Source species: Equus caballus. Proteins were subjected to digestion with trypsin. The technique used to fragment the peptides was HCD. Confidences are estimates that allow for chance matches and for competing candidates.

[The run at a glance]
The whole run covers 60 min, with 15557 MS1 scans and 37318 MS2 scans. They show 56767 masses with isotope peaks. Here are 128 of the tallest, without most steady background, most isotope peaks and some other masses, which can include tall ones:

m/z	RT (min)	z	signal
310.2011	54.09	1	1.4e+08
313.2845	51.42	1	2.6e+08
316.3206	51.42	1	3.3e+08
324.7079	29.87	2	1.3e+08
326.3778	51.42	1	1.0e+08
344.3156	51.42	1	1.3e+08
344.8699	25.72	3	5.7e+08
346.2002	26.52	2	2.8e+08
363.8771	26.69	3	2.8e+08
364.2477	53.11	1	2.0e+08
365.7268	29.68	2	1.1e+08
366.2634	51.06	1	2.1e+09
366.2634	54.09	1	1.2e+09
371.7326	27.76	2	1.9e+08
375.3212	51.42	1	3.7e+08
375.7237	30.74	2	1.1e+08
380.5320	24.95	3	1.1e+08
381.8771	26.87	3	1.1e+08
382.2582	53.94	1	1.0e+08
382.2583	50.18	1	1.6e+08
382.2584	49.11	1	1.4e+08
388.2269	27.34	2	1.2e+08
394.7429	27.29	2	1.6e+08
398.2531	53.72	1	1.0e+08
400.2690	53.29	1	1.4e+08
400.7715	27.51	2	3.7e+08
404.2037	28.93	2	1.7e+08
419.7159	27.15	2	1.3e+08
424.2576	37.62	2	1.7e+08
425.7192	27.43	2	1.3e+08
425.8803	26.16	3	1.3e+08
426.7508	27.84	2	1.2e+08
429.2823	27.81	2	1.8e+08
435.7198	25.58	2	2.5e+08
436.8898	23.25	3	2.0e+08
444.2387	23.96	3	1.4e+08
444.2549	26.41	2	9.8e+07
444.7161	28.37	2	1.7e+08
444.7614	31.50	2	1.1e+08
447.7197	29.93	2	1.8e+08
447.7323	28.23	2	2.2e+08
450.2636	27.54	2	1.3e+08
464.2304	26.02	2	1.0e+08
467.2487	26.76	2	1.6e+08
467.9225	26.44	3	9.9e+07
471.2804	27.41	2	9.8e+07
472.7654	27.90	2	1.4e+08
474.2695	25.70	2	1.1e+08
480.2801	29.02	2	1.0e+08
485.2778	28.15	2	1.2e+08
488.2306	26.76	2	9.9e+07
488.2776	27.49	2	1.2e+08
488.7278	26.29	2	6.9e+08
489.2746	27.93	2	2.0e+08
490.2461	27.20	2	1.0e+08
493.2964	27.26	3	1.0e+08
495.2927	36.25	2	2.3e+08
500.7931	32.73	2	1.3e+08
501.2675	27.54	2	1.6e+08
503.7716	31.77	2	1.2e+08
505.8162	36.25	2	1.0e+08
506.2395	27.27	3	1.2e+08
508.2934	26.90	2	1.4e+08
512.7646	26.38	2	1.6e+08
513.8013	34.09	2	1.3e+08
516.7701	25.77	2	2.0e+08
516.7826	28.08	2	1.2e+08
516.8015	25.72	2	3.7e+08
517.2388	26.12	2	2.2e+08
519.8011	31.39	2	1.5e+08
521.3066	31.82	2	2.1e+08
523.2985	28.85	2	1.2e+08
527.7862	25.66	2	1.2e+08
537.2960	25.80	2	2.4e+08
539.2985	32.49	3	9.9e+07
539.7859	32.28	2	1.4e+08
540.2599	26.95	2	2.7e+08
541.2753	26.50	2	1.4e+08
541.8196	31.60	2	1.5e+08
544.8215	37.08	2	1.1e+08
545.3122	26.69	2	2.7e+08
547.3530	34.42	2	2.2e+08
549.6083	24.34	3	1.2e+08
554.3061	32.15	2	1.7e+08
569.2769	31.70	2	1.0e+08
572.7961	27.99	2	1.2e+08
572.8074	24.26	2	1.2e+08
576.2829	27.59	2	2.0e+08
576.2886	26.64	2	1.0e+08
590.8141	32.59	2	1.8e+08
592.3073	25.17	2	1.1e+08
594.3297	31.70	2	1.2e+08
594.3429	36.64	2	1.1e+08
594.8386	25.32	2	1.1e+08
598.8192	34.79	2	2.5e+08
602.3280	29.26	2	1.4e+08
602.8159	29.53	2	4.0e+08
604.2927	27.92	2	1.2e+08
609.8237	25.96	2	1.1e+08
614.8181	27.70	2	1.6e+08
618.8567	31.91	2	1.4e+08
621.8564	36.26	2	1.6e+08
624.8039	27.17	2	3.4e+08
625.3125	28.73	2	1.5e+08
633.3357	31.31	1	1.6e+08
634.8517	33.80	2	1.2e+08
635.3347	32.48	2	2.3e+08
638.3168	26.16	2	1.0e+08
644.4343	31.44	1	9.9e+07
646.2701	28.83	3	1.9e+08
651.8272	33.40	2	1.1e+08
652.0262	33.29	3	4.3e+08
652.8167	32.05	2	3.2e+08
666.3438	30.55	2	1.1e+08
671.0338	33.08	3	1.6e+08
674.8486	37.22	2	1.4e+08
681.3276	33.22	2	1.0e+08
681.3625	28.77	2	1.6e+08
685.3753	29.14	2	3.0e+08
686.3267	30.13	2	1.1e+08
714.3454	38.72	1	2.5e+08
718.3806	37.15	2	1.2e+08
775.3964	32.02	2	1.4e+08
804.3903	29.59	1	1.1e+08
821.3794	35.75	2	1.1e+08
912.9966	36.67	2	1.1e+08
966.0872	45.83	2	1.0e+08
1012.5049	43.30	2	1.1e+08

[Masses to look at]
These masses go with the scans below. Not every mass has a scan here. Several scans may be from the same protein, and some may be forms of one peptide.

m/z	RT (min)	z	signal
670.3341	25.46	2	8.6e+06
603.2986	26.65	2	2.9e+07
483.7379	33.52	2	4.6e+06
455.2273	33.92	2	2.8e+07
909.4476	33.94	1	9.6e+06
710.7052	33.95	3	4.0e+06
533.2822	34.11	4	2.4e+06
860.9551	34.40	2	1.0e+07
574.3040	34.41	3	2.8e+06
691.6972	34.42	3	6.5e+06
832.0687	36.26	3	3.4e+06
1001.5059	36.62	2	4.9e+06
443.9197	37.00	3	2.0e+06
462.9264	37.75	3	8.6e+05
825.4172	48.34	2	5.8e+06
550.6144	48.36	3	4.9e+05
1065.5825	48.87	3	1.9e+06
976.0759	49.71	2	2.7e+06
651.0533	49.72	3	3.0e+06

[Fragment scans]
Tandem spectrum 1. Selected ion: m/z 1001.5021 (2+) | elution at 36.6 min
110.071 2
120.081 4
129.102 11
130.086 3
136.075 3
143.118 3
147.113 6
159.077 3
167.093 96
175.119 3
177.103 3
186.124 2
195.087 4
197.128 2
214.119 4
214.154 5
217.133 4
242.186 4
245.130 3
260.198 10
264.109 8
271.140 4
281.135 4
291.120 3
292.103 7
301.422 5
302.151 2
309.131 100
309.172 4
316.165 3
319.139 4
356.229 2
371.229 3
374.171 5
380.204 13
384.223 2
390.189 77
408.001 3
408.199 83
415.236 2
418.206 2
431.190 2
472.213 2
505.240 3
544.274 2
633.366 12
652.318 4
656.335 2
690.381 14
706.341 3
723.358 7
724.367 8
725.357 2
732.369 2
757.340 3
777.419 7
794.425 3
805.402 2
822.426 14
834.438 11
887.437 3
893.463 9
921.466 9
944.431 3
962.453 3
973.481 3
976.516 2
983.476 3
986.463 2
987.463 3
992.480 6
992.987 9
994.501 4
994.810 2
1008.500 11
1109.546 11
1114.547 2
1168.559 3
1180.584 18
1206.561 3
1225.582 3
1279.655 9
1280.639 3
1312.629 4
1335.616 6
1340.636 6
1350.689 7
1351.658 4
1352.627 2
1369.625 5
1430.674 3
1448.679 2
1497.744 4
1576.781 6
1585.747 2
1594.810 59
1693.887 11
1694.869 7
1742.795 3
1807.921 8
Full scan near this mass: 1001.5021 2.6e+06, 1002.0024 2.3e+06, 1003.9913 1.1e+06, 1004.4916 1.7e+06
Fragment ions: 147.113 (y1); 260.198 (y2); 633.366 (y5); 690.381 (y6); 777.419 (y7); 834.438 (y8); 921.466 (y9); 1008.500 (y10); 1109.546 (y11); 1180.584 (y12); 1279.655 (y13); 1350.689 (y14); 1497.744 (y15); 1594.810 (y16); 1693.887 (y17); 1807.921 (y18); 309.131 (b2); 408.199 (b3); 652.318 (b5); 723.358 (b6); 822.426 (b7); 893.463 (b8); 994.501 (b9); 1312.629 (b13); 129.102 (y1-H2O); 130.086 (y1-NH3); 242.186 (y2-H2O); 371.229 (y3-H2O); 291.120 (b2-H2O); 292.103 (b2-NH3); 390.189 (b3-H2O); 805.402 (b7-NH3); 1352.627 (b14-NH3); 1448.679 (b15-H2O); 167.093 (a1); 281.135 (a2); 380.204 (a3); 794.425 (a7); 992.987 (prec-NH3++); 186.124 (int(NV-CO)); 197.128 (int(VP)); 214.119 (int(NV)); 217.133 (int(PF-CO)); 245.130 (int(PF)); 302.151 (int(GPF)); 316.165 (int(PFA)); 374.171 (int(PFE)); 415.236 (int(VPFA)); 431.190 (int(GPFE)); 110.071 (Imm-H); 120.081 (Imm-F)
Peptide call: H(+57.02)NVPFAVATSSGSGPFELK (prob. 0.65); (+57.02)-HNVPFAVATSSGSGPFELK (prob. 0.25)
Same sequence; the site is what is uncertain.
Protein: Pseudouridine-5'-phosphatase (PUDP, A0A3Q2IC83)

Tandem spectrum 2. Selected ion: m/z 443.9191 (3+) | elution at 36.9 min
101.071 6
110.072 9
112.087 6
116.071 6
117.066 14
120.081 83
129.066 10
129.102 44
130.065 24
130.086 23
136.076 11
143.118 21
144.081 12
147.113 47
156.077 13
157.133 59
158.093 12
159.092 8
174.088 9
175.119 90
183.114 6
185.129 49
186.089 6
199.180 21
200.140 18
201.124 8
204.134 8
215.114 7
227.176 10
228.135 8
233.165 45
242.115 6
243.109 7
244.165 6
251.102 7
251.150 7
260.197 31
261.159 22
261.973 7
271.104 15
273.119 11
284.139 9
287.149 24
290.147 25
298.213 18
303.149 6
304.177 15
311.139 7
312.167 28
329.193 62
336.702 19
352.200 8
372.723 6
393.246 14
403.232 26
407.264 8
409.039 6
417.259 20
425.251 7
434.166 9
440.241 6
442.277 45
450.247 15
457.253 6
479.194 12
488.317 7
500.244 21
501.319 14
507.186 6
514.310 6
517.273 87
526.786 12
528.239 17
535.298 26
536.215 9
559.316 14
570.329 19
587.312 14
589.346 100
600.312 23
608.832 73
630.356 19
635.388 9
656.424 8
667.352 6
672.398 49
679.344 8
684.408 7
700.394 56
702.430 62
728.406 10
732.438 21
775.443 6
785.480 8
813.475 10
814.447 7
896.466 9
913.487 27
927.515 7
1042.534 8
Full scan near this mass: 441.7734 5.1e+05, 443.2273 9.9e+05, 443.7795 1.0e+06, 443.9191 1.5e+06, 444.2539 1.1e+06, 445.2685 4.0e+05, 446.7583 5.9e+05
Fragment ions: 175.119 (y1); 290.147 (y2); 403.232 (y3); 517.273 (y4); 630.356 (y5); 913.487 (y7); 457.253 (y7++); 535.298 (y8++); 608.832 (y9++); 261.159 (b2); 417.259 (b3); 514.310 (b4); 700.394 (b5); 813.475 (b6); 927.515 (b7); 158.093 (y1-NH3); 273.119 (y2-NH3); 500.244 (y4-NH3); 896.466 (y7-NH3); 526.786 (y8-NH3++); 600.312 (y9-NH3++); 233.165 (a2); 672.398 (a5); 785.480 (a6); 440.241 (int(RPW)); 587.312 (int(FRPW)); 112.087 (Imm-R-NH3); 120.081 (Imm-F); 159.092 (Imm-W)
Peptide call: LFRPWLNIDR (prob. 0.99)
Protein: Branched-chain-amino-acid aminotransferase (BCAT2, A0A9L0TSN4)

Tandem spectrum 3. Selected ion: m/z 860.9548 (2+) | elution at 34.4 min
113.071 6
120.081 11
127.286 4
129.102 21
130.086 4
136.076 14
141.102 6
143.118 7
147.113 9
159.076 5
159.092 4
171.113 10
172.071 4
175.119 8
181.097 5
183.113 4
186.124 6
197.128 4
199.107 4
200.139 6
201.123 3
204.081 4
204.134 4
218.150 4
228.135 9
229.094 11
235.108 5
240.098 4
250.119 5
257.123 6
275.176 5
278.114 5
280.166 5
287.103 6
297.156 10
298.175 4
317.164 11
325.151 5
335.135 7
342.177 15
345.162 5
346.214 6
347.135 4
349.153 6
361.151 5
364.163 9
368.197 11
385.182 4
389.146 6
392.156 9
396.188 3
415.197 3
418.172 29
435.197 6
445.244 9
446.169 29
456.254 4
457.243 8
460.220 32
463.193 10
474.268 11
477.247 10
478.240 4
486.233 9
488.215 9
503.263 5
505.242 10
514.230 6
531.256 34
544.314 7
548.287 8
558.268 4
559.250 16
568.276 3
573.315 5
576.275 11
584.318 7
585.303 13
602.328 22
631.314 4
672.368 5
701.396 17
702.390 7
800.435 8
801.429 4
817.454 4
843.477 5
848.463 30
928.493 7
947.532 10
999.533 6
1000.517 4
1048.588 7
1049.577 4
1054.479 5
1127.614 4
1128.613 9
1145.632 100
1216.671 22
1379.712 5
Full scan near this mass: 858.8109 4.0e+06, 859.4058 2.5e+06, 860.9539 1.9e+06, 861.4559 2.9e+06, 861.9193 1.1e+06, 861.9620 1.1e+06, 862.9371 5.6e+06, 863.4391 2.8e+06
Fragment ions: 147.113 (y1); 218.150 (y2); 474.268 (y4); 602.328 (y5); 701.396 (y6); 848.463 (y7); 947.532 (y8); 1048.588 (y9); 1145.632 (y10); 573.315 (y10++); 1216.671 (y11); 171.113 (b2); 228.135 (b3); 342.177 (b4); 505.242 (b5); 576.275 (b6); 129.102 (y1-H2O); 130.086 (y1-NH3); 201.123 (y2-NH3); 456.254 (y4-H2O); 457.243 (y4-NH3); 585.303 (y5-NH3); 1127.614 (y10-H2O); 1128.613 (y10-NH3); 325.151 (b4-NH3); 488.215 (b5-NH3); 558.268 (b6-H2O); 559.250 (b6-NH3); 143.118 (a2); 200.139 (a3); 477.247 (a5); 548.287 (a6); 172.071 (int(GN)); 181.097 (int(PT-H2O)); 199.107 (int(PT)); 229.094 (int(GGN)); 235.108 (int(YA)); 250.119 (int(NY-CO)); 257.123 (int(QQ)); 278.114 (int(NY)); 280.166 (int(PTV-H2O)); 298.175 (int(PTV)); 335.135 (int(GNY)); 346.214 (int(VFV)); 349.153 (int(NYA)); 385.182 (int(QQQ)); 392.156 (int(GGNY)); 445.244 (int(PTVF)); 503.263 (int(FVQQ)); 544.314 (int(PTVFV)); 672.368 (int(PTVFVQ)); 120.081 (Imm-F); 136.076 (Imm-Y)
Peptide call: LGGNYAPTVFVQQQAK (prob. 0.99)
Protein: Branched-chain-amino-acid aminotransferase (BCAT2, A0A9L0TSN4)

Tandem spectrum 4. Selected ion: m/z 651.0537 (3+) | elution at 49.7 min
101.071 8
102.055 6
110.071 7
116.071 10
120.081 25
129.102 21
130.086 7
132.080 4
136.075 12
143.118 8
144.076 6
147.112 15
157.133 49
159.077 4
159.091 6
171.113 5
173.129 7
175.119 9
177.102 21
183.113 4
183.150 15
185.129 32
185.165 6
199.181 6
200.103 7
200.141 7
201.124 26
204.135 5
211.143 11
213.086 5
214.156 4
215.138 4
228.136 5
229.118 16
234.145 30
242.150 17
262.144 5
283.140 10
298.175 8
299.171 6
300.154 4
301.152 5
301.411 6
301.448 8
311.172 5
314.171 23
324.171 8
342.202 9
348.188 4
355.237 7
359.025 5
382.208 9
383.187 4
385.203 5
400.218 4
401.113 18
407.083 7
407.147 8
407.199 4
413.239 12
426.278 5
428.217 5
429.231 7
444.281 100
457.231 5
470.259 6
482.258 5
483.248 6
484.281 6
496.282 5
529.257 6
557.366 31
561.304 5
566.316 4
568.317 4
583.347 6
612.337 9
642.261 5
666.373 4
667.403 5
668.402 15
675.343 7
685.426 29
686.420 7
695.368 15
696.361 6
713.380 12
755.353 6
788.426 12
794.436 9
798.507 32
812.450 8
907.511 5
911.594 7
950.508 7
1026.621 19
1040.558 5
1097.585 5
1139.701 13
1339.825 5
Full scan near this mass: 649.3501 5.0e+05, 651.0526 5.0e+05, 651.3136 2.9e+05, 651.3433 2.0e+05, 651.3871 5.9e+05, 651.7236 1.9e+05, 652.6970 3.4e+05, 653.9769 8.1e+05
Fragment ions: 147.112 (y1); 234.145 (y2); 444.281 (y4); 557.366 (y5); 685.426 (y6); 798.507 (y7); 911.594 (y8); 1026.621 (y9); 1139.701 (y10); 1339.825 (y12); 185.129 (b2); 314.171 (b3); 413.239 (b4); 484.281 (b5); 612.337 (b6); 713.380 (b7); 812.450 (b8); 1040.558 (b10); 129.102 (y1-H2O); 130.086 (y1-NH3); 668.402 (y6-NH3); 695.368 (b7-H2O); 696.361 (b7-NH3); 794.436 (b8-H2O); 157.133 (a2); 143.118 (int(VA-CO)); 171.113 (int(VA)); 173.129 (int(TV-CO)); 183.113 (int(TV-H2O)); 183.150 (int(LP-CO)); 200.103 (int(AQ)); 201.124 (int(TV)); 211.143 (int(LP)); 214.156 (int(LQ-CO)); 229.118 (int(EV)); 242.150 (int(LQ)); 283.140 (int(AQT-H2O)); 298.175 (int(PIS)); 299.171 (int(VAQ)); 300.154 (int(EVA)); 301.152 (int(AQT)); 342.202 (int(LEV)); 355.237 (int(ILQ)); 400.218 (int(VAQT)); 428.217 (int(EVAQ)); 429.231 (int(TVID)); 470.259 (int(DILQ)); 101.071 (Imm-Q); 102.055 (Imm-E)
Peptide call: ALEVAQTVIDILQLPISK (prob. 0.99)
Protein: Pseudouridine-5'-phosphatase (PUDP, A0A3Q2IC83)

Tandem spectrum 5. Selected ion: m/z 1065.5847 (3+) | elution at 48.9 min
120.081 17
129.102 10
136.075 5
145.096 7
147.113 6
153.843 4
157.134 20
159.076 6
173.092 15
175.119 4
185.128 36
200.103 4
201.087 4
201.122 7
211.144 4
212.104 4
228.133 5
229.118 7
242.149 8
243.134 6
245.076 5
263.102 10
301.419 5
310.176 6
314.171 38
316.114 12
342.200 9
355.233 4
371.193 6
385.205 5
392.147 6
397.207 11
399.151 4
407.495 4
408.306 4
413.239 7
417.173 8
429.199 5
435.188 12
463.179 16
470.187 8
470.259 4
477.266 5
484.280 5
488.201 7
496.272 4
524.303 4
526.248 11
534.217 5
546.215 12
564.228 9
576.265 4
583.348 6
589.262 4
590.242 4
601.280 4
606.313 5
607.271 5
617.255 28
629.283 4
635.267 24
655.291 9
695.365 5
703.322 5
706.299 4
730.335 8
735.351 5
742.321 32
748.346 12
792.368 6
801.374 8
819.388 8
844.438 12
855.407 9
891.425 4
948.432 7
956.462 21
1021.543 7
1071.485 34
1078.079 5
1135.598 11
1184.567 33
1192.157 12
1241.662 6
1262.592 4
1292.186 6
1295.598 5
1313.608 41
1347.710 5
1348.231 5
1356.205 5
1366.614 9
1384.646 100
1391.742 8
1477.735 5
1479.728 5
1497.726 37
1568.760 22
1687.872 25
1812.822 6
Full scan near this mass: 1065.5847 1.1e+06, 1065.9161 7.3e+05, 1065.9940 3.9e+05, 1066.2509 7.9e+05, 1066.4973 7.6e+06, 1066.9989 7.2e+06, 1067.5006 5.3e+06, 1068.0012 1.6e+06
Fragment ions: 147.113 (y1); 477.266 (y4); 606.313 (y5); 792.368 (y6); 891.425 (y7); 1262.592 (y10); 1477.735 (y12); 1687.872 (y14); 844.438 (y14++); 1021.543 (y17++); 1078.079 (y18++); 1135.598 (y19++); 1192.157 (y20++); 1241.662 (y21++); 1292.186 (y22++); 1391.742 (y24++); 185.128 (b2); 314.171 (b3); 413.239 (b4); 484.280 (b5); 129.102 (y1-H2O); 1347.710 (y23-NH3++); 695.365 (b7-H2O); 157.134 (a2); 342.200 (int(LEV)); 355.233 (int(ILQ)); 470.259 (int(DILQ))
Peptide call: ALEVAQTVIDILQLPISKEELVE(+57.02)ETQTK (prob. 0.35); ALEVAQTVIDILQLPISKE(+57.02)ELVEETQTK (prob. 0.15); ALEVAQTVIDILQLPISKEE(+57.02)LVEETQTK (prob. 0.15)
Same sequence; the site is what is uncertain.
Protein: Pseudouridine-5'-phosphatase (PUDP, A0A3Q2IC83), if the peptide is right

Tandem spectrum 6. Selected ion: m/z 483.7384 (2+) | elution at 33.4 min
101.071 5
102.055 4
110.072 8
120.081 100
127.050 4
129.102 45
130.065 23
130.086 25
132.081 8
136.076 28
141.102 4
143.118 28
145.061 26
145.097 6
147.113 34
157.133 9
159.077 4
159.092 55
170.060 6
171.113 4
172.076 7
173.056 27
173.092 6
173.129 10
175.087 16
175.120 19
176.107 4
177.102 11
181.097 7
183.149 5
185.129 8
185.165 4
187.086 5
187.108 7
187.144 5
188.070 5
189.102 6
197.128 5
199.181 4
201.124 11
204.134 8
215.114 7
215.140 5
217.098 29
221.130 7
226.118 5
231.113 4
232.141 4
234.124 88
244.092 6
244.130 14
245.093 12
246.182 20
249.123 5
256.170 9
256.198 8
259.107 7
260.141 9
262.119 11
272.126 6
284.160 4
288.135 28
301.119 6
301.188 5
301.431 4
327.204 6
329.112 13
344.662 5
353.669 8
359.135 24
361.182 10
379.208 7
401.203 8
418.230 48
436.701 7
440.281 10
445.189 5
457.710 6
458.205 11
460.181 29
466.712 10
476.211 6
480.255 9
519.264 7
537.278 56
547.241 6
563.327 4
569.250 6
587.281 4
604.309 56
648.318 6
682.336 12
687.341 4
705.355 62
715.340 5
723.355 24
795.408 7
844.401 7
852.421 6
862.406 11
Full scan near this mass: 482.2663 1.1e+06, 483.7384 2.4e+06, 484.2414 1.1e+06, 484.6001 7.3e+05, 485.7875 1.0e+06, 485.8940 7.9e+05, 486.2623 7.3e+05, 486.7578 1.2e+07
Fragment ions: 147.113 (y1); 246.182 (y2); 418.230 (y3); 604.309 (y4); 705.355 (y5); 852.421 (y6); 262.119 (b2); 129.102 (y1-H2O); 130.086 (y1-NH3); 401.203 (y3-NH3); 587.281 (y4-NH3); 687.341 (y5-H2O); 245.093 (b2-NH3); 234.124 (a2); 458.205 (int(WD(+57.02)V)); 460.181 (int(TWD(+57.02))); 120.081 (Imm-F); 159.092 (Imm-W)
Peptide call: NFTWD(+57.02)VK (prob. 0.90)
Protein: Pseudouridine-5'-phosphatase (PUDP, A0A3Q2IC83)

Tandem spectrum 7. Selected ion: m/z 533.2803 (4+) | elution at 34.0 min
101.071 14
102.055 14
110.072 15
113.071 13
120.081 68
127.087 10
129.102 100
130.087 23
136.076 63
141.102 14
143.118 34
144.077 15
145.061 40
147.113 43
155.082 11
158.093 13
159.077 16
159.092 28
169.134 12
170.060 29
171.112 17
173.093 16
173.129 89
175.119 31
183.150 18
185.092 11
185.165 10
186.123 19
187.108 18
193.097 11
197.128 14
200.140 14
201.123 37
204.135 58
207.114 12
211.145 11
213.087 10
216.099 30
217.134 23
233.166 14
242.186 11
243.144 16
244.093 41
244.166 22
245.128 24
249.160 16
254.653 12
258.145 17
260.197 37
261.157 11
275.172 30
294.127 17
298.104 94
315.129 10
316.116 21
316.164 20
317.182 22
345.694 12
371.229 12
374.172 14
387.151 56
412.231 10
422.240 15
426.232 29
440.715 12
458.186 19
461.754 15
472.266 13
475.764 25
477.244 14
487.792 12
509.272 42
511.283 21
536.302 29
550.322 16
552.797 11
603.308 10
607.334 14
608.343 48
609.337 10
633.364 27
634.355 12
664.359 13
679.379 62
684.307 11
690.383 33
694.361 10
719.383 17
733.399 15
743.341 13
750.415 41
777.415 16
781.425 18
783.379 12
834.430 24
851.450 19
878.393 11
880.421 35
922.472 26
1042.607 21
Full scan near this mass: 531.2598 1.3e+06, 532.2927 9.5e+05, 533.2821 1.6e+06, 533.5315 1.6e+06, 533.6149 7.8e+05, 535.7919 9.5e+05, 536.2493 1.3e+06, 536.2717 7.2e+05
Fragment ions: 147.113 (y1); 260.197 (y2); 633.364 (y5); 690.383 (y6); 345.694 (y6++); 777.415 (y7); 834.430 (y8); 186.123 (b1); 536.302 (b4); 317.182 (b5++); 851.450 (b7); 426.232 (b7++); 475.764 (b8++); 511.283 (b9++); 129.102 (y1-H2O); 130.087 (y1-NH3); 242.186 (y2-H2O); 371.229 (y3-H2O); 552.797 (b10-H2O++); 316.164 (int(PFA)); 374.172 (int(PFE)); 102.055 (Imm-E); 110.072 (Imm-H); 120.081 (Imm-F)
Peptide call: (+57.02)-KHNVPFAVATSSGSGPFELK (prob. 0.45); KH(+57.02)NVPFAVATSSGSGPFELK (prob. 0.15); K(+57.02)HNVPFAVATSSGSGPFELK (prob. 0.10)
Same sequence; the site is what is uncertain.
Protein: Pseudouridine-5'-phosphatase (PUDP, A0A3Q2IC83), if the peptide is right

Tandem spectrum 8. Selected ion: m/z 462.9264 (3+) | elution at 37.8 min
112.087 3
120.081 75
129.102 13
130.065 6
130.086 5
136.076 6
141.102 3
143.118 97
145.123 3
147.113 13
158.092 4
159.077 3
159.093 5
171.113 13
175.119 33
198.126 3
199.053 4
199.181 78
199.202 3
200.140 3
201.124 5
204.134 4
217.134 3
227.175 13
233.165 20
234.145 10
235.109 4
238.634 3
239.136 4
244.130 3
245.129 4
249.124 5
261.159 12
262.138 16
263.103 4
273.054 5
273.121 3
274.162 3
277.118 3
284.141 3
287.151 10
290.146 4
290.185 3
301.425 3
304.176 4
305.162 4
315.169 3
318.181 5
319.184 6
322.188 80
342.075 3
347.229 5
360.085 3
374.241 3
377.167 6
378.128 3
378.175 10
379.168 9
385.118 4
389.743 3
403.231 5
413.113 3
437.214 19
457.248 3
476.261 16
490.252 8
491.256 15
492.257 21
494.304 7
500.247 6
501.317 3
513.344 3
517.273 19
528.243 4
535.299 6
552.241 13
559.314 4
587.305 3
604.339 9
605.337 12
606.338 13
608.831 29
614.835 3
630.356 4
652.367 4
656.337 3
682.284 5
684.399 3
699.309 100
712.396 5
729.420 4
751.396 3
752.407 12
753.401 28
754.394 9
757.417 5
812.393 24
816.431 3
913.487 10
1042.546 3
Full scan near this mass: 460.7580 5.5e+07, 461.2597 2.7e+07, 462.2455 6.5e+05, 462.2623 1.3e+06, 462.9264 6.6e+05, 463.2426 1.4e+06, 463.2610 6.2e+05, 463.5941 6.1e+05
Compared with scan 2, the neutral mass is about 57.02 Da heavier. Recurring here: scan 2's y2, y3, y4, y5, y7, y7++, y8++ and y9++. Shifted by that mass: that scan's b2 to 318.181, b5 to 757.417.
Fragment ions: 175.119 (y1); 290.146 (y2); 403.231 (y3); 517.273 (y4); 630.356 (y5); 816.431 (y6); 913.487 (y7); 457.248 (y7++); 535.299 (y8++); 608.831 (y9++); 171.113 (b1); 318.181 (b2); 757.417 (b5); 158.092 (y1-NH3); 273.121 (y2-NH3); 500.247 (y4-NH3); 143.118 (a1); 290.185 (a2); 729.420 (a5); 587.305 (int(FRPW)); 112.087 (Imm-R-NH3); 120.081 (Imm-F); 159.093 (Imm-W)
Peptide call: (+57.02)-LFRPWLNIDR (prob. 0.80)
Protein: Branched-chain-amino-acid aminotransferase (BCAT2, A0A9L0TSN4), if the peptide is right

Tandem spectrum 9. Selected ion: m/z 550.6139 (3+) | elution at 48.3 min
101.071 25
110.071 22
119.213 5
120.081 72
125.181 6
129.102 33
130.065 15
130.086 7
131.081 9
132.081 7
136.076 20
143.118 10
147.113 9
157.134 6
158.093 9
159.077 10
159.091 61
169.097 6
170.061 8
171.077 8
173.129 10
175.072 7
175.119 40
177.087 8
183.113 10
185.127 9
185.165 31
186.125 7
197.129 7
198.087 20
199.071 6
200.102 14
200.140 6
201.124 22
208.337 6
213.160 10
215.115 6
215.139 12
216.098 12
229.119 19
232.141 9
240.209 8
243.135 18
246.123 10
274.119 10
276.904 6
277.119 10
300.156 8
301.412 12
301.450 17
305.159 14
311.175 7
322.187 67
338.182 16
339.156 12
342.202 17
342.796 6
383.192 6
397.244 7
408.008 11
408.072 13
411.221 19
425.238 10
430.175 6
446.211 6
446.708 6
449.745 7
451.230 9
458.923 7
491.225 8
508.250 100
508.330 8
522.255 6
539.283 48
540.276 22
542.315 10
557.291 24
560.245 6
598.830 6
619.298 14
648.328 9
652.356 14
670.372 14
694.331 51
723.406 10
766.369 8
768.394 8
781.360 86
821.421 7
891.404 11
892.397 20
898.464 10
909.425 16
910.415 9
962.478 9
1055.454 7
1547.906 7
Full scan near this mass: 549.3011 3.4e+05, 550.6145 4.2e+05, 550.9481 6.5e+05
Fragment ions: 175.119 (y1); 322.187 (y2); 451.230 (y3); 508.250 (y4); 694.331 (y5); 781.360 (y6); 909.425 (y7); 216.098 (b2); 557.291 (b5); 670.372 (b6); 158.093 (y1-NH3); 305.159 (y2-NH3); 491.225 (y4-NH3); 339.156 (y5-NH3++); 891.404 (y7-H2O); 892.397 (y7-NH3); 446.211 (y7-H2O++); 446.708 (y7-NH3++); 198.087 (b2-H2O); 199.071 (b2-NH3); 311.175 (b3-H2O); 425.238 (b4-NH3); 539.283 (b5-H2O); 652.356 (b6-H2O); 723.406 (b7-H2O); 101.071 (a1); 157.134 (int(LA-CO)); 173.129 (int(SL-CO)); 183.113 (int(SL-H2O)); 185.127 (int(LA)); 200.102 (int(AQ)); 201.124 (int(SL)); 229.119 (int(LD)); 246.123 (int(SW-CO)); 274.119 (int(SW)); 277.119 (int(EF)); 300.156 (int(DLA)); 342.202 (int(LLD)); 120.081 (Imm-F); 159.091 (Imm-W)
Peptide call: QSLLDLAQSWGEFR (prob. 0.99)
Protein: Branched-chain-amino-acid aminotransferase (BCAT2, A0A9L0TSN4)

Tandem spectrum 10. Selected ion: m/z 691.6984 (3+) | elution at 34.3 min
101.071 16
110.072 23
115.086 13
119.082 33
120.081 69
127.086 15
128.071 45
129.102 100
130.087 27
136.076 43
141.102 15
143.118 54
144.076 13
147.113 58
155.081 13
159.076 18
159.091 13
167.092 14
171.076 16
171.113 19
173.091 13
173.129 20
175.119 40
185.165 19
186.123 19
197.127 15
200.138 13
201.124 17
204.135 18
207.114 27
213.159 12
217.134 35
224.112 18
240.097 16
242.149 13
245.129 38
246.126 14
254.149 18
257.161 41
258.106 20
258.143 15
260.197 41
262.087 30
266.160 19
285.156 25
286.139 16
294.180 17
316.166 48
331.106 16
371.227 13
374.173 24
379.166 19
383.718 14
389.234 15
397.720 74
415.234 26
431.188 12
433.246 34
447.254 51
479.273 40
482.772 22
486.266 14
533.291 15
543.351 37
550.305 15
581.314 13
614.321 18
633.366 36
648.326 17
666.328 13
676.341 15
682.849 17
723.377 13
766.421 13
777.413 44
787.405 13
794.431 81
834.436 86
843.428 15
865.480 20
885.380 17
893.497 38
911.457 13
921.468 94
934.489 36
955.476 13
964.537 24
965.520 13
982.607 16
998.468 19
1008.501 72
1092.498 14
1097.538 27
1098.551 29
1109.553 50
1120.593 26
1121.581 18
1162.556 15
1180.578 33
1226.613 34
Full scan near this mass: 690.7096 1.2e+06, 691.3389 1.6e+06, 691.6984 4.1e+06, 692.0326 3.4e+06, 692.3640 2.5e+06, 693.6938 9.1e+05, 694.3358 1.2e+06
Fragment ions: 147.113 (y1); 260.197 (y2); 633.366 (y5); 777.413 (y7); 834.436 (y8); 921.468 (y9); 1008.501 (y10); 1109.553 (y11); 1180.578 (y12); 266.160 (b2); 479.273 (b4); 794.431 (b7); 397.720 (b7++); 893.497 (b8); 447.254 (b8++); 964.537 (b9); 482.772 (b9++); 533.291 (b10++); 129.102 (y1-H2O); 130.087 (y1-NH3); 371.227 (y3-H2O); 955.476 (b19-NH3++); 242.149 (int(AVA)); 316.166 (int(PFA)); 374.173 (int(PFE)); 415.234 (int(VPFA)); 110.072 (Imm-H); 120.081 (Imm-F)
Peptide call: KHNVPFAVATSSGSGPFELK (prob. 0.99)
Protein: Pseudouridine-5'-phosphatase (PUDP, A0A3Q2IC83)

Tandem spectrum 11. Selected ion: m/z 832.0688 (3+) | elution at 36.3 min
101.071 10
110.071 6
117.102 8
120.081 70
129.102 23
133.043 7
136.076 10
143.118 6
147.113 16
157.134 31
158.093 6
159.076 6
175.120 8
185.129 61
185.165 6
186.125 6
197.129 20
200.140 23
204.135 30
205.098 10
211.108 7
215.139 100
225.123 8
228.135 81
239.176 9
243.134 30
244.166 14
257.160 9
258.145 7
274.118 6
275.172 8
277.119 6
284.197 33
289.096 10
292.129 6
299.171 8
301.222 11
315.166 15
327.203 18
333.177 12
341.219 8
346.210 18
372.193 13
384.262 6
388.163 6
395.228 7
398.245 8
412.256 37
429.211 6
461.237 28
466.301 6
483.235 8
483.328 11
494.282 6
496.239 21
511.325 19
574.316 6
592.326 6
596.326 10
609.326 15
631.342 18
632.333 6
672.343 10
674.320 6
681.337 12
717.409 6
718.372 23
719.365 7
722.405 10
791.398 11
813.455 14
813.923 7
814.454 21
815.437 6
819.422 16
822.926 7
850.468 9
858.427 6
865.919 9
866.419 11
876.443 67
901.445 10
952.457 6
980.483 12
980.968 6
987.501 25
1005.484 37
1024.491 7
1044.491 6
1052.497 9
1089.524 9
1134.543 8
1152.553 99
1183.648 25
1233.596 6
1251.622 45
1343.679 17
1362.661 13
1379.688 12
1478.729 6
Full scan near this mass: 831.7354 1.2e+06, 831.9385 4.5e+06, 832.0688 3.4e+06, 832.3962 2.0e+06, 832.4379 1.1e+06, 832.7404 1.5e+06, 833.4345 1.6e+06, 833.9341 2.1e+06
Fragment ions: 147.113 (y1); 204.135 (y2); 333.177 (y3); 496.239 (y4); 609.326 (y5); 722.405 (y6); 850.468 (y7); 1183.648 (y10); 592.326 (y10++); 1343.679 (y11); 672.343 (y11++); 865.919 (y14++); 901.445 (y15++); 980.483 (y17++); 1052.497 (y19++); 243.134 (b2); 129.102 (y1-H2O); 186.125 (y2-H2O); 315.166 (y3-H2O); 225.123 (b2-H2O); 372.193 (b3-H2O); 429.211 (b4-H2O); 674.320 (b7-H2O); 215.139 (a2); 274.118 (int(FGS-H2O)); 292.129 (int(FGS)); 388.163 (int(C(+57.02)QV)); 101.071 (Imm-Q); 110.071 (Imm-H); 120.081 (Imm-F); 133.043 (Imm-C(cam)); 136.076 (Imm-Y); 866.419 (y14++ 13C)
Peptide call: EIFGSGTAC(+57.02)QVC(+57.02)PVHQILYEGK as its M+1 isotope (prob. 0.98)
Protein: Branched-chain-amino-acid aminotransferase (BCAT2, A0A9L0TSN4)

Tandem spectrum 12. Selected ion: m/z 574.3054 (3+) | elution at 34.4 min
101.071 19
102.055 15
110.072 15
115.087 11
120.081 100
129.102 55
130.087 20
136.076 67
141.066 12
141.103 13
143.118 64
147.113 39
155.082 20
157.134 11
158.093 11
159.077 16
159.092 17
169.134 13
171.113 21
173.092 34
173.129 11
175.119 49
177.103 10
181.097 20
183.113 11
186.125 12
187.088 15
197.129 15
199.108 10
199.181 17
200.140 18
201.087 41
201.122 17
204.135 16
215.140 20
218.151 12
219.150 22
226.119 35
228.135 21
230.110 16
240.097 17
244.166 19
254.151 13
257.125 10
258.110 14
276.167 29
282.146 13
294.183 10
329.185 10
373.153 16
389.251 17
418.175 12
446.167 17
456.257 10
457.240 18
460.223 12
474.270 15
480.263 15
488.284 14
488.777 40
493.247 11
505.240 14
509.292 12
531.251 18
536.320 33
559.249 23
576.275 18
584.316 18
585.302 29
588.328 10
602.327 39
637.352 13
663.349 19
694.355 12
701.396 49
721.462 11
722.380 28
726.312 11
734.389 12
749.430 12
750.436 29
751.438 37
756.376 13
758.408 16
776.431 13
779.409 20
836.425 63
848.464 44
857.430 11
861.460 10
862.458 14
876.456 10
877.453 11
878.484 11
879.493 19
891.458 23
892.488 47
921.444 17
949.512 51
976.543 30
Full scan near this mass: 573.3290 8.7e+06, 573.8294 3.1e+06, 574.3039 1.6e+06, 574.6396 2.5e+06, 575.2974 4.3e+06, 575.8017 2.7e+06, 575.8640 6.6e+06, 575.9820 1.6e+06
The same neutral mass as scan 3, in a different charge state and at about the same time. Recurring here: scan 3's b5, b6, y1, y2, y4, y5, y6 and y7.
Fragment ions: 147.113 (y1); 218.151 (y2); 474.270 (y4); 602.327 (y5); 701.396 (y6); 848.464 (y7); 171.113 (b2); 228.135 (b3); 505.240 (b5); 576.275 (b6); 129.102 (y1-H2O); 130.087 (y1-NH3); 201.122 (y2-NH3); 329.185 (y3-NH3); 456.257 (y4-H2O); 457.240 (y4-NH3); 585.302 (y5-NH3); 559.249 (b6-NH3); 756.376 (b8-H2O); 143.118 (a2); 200.140 (a3); 101.071 (Imm-Q); 120.081 (Imm-F); 136.076 (Imm-Y)
Peptide call: LGGNYAPTVFVQQQAK (prob. 0.98)
Protein: Branched-chain-amino-acid aminotransferase (BCAT2, A0A9L0TSN4)

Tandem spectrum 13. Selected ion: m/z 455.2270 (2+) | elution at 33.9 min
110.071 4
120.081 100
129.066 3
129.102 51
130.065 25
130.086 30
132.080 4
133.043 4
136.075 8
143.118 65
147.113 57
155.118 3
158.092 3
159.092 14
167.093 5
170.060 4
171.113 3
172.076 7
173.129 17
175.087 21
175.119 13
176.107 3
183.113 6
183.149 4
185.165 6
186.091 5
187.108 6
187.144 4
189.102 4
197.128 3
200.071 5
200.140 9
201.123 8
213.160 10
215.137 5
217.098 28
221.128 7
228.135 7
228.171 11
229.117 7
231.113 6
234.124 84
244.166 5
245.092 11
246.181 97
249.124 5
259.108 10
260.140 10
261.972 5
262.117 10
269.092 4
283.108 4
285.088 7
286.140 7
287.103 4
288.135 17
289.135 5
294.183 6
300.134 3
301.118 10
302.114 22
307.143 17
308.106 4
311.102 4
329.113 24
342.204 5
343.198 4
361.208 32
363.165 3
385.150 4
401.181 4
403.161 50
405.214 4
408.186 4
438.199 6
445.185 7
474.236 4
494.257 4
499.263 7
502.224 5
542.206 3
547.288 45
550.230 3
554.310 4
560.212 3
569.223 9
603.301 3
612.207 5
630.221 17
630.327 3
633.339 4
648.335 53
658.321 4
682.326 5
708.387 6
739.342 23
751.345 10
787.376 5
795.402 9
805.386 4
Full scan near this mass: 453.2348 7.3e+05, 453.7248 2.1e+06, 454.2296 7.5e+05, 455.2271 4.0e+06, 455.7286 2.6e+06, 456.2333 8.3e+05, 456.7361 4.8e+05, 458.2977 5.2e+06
Compared with scan 6, this peptide measures about 57.02 Da lighter. Shared peaks include that scan's b2, y1 and y2. Moved by the same mass: scan 6's y3 to 361.208, y4 to 547.288, y5 to 648.335, y6 to 795.402.
Fragment ions: 147.113 (y1); 246.181 (y2); 361.208 (y3); 547.288 (y4); 648.335 (y5); 795.402 (y6); 262.117 (b2); 363.165 (b3); 129.102 (y1-H2O); 130.086 (y1-NH3); 228.171 (y2-H2O); 343.198 (y3-H2O); 630.327 (y5-H2O); 245.092 (b2-NH3); 234.124 (a2); 221.128 (int(FT-CO)); 231.113 (int(FT-H2O)); 249.124 (int(FT)); 260.140 (int(TW-CO)); 288.135 (int(TW)); 302.114 (int(WD)); 385.150 (int(TWD-H2O)); 401.181 (int(WDV)); 403.161 (int(TWD)); 550.230 (int(FTWD)); 120.081 (Imm-F); 159.092 (Imm-W)
Peptide call: NFTWDVK (prob. 0.99)
Protein: Pseudouridine-5'-phosphatase (PUDP, A0A3Q2IC83)

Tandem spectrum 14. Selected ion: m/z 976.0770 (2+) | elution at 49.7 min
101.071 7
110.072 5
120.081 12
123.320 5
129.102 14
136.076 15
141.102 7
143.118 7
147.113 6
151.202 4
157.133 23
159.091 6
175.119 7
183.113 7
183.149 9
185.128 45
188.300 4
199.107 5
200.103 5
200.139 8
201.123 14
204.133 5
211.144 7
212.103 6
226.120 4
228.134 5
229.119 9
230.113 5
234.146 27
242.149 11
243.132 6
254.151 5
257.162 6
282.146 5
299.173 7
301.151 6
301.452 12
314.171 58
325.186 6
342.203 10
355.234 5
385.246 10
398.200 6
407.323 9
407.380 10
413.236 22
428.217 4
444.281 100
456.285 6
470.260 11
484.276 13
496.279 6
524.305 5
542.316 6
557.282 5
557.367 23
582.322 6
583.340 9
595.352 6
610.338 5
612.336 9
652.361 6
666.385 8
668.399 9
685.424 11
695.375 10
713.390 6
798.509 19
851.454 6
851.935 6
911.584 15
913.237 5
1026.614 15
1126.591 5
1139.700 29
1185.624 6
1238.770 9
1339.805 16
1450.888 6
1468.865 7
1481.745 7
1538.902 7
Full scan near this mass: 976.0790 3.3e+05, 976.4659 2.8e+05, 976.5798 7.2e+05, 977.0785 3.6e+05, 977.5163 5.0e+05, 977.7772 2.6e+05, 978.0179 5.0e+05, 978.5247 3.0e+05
Same neutral mass as scan 4, in a different charge state and at about the same time. The peaks in common include scan 4's y4, y5, y6, y7, y8, y9, y10 and y12.
Fragment ions: 147.113 (y1); 234.146 (y2); 444.281 (y4); 557.367 (y5); 685.424 (y6); 798.509 (y7); 911.584 (y8); 1026.614 (y9); 1139.700 (y10); 1238.770 (y11); 1339.805 (y12); 1538.902 (y14); 185.128 (b2); 314.171 (b3); 413.236 (b4); 484.276 (b5); 612.336 (b6); 713.390 (b7); 129.102 (y1-H2O); 668.399 (y6-NH3); 695.375 (b7-H2O); 157.133 (a2); 385.246 (a4); 183.113 (int(TV-H2O)); 183.149 (int(LP-CO)); 200.103 (int(AQ)); 201.123 (int(TV)); 211.144 (int(LP)); 212.103 (int(QT-H2O)); 229.119 (int(EV)); 230.113 (int(QT)); 242.149 (int(LQ)); 243.132 (int(LE)); 299.173 (int(VAQ)); 301.151 (int(AQT)); 342.203 (int(LEV)); 355.234 (int(ILQ)); 428.217 (int(EVAQ)); 470.260 (int(DILQ)); 101.071 (Imm-Q)
Peptide call: ALEVAQTVIDILQLPISK (prob. 0.99)
Protein: Pseudouridine-5'-phosphatase (PUDP, A0A3Q2IC83)

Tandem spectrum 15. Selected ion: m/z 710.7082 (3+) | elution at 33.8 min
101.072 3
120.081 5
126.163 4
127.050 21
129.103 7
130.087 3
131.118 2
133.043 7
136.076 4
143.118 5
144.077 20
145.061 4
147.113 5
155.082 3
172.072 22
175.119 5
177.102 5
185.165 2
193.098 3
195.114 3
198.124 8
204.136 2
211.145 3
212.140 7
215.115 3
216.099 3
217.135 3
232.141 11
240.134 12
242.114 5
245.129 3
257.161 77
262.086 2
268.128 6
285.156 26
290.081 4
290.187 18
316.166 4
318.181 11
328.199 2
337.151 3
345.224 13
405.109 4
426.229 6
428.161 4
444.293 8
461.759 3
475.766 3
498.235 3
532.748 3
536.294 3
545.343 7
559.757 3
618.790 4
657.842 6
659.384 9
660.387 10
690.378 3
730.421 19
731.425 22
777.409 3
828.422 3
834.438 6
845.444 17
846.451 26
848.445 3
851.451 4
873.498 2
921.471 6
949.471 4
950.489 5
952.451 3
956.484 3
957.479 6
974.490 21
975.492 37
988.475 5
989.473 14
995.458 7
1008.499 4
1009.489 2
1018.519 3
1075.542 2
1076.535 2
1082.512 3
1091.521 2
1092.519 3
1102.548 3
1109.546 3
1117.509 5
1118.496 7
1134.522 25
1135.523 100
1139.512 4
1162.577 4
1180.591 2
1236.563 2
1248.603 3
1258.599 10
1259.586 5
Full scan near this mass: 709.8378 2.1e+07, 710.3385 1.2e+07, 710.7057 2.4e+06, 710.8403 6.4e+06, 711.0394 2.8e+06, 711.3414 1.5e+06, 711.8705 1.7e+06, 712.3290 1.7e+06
Fragment ions: 147.113 (y1); 690.378 (y6); 777.409 (y7); 834.438 (y8); 921.471 (y9); 1008.499 (y10); 1109.546 (y11); 1180.591 (y12); 536.294 (b4); 851.451 (b7); 426.229 (b7++); 475.766 (b8++); 129.103 (y1-H2O); 130.087 (y1-NH3); 1091.521 (y11-H2O); 1092.519 (y11-NH3); 1162.577 (y12-H2O); 120.081 (Imm-F)
Peptide call: KH(+57.02)NVPFAVATSSGSGPFELK (prob. 0.35)
Protein: Pseudouridine-5'-phosphatase (PUDP, A0A3Q2IC83), if the peptide is right

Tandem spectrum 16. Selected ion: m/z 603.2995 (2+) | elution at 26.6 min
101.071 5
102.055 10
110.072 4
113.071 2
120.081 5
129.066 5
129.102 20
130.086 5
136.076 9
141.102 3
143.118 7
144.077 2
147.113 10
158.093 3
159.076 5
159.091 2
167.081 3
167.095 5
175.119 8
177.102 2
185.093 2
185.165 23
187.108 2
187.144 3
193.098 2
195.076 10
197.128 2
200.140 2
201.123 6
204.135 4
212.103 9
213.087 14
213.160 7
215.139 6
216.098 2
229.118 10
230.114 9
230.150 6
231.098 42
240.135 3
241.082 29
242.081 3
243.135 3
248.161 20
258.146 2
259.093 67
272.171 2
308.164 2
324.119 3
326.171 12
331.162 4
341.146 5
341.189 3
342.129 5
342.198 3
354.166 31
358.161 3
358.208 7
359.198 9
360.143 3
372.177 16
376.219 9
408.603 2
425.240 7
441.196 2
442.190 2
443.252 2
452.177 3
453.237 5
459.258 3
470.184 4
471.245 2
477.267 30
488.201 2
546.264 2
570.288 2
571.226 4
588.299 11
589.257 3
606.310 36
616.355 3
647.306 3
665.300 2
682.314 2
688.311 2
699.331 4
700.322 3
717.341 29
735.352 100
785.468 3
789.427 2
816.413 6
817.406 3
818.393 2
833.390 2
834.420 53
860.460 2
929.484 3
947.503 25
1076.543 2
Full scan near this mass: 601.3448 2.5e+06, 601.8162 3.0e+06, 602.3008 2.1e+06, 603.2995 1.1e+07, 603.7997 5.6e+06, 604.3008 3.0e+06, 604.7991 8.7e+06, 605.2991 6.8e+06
Fragment ions: 147.113 (y1); 248.161 (y2); 376.219 (y3); 477.267 (y4); 606.310 (y5); 735.352 (y6); 834.420 (y7); 947.503 (y8); 1076.543 (y9); 259.093 (b2); 372.177 (b3); 471.245 (b4); 129.102 (y1-H2O); 130.086 (y1-NH3); 230.150 (y2-H2O); 358.208 (y3-H2O); 459.258 (y4-H2O); 588.299 (y5-H2O); 717.341 (y6-H2O); 816.413 (y7-H2O); 241.082 (b2-H2O); 354.166 (b3-H2O); 453.237 (b4-H2O); 102.055 (a1); 231.098 (a2); 443.252 (a4); 185.165 (int(LV-CO)); 201.123 (int(VE-CO)); 212.103 (int(TQ-H2O)); 213.160 (int(LV)); 215.139 (int(EL-CO)); 229.118 (int(VE)); 230.114 (int(TQ)); 243.135 (int(EL)); 331.162 (int(TQT)); 342.129 (int(EET-H2O)); 358.161 (int(VEE)); 360.143 (int(EET)); 488.201 (int(EETQ)); 101.071 (Imm-Q)
Peptide call: EELVEETQTK (prob. 0.99)
Protein: Pseudouridine-5'-phosphatase (PUDP, A0A3Q2IC83)

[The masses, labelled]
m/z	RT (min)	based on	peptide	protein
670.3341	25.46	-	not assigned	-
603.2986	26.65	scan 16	EELVEETQTK	PUDP
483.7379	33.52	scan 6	NFTWD(+57.02)VK	PUDP
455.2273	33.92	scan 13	NFTWDVK	PUDP
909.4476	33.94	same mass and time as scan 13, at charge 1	NFTWDVK	PUDP
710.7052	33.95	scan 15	KH(+57.02)NVPFAVATSSGSGPFELK (only a guess)	PUDP, if the peptide is right
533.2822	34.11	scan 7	(+57.02)-KHNVPFAVATSSGSGPFELK (only a guess)	PUDP, if the peptide is right
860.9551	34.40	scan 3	LGGNYAPTVFVQQQAK	BCAT2
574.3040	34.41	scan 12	LGGNYAPTVFVQQQAK	BCAT2
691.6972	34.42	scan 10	KHNVPFAVATSSGSGPFELK	PUDP
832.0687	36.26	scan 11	EIFGSGTAC(+57.02)QVC(+57.02)PVHQILYEGK as its M+1 isotope	BCAT2
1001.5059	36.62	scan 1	H(+57.02)NVPFAVATSSGSGPFELK (site uncertain)	PUDP
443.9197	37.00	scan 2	LFRPWLNIDR	BCAT2
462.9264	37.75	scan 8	(+57.02)-LFRPWLNIDR (uncertain)	BCAT2, if the peptide is right
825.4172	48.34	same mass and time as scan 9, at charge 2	QSLLDLAQSWGEFR	BCAT2
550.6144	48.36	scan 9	QSLLDLAQSWGEFR	BCAT2
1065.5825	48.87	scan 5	ALEVAQTVIDILQLPISKEELVE(+57.02)ETQTK (only a guess)	PUDP, if the peptide is right
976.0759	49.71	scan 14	ALEVAQTVIDILQLPISK	PUDP
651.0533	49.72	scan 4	ALEVAQTVIDILQLPISK	PUDP

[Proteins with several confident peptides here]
- Scans 1, 4, 6, 10, 13, 14 and 16: 5 peptides of Pseudouridine-5'-phosphatase (PUDP, A0A3Q2IC83). These scans cover residues 43-49, 57-84 and 107-126 of its 231 residues. Scans 5, 7 and 15 may belong here too.
- Scans 2, 3, 9, 11 and 12: 4 peptides of Branched-chain-amino-acid aminotransferase (BCAT2, A0A9L0TSN4). These scans cover residues 177-186, 290-305, 359-372 and 394-415 of its 452 residues. Scan 8 may belong here too.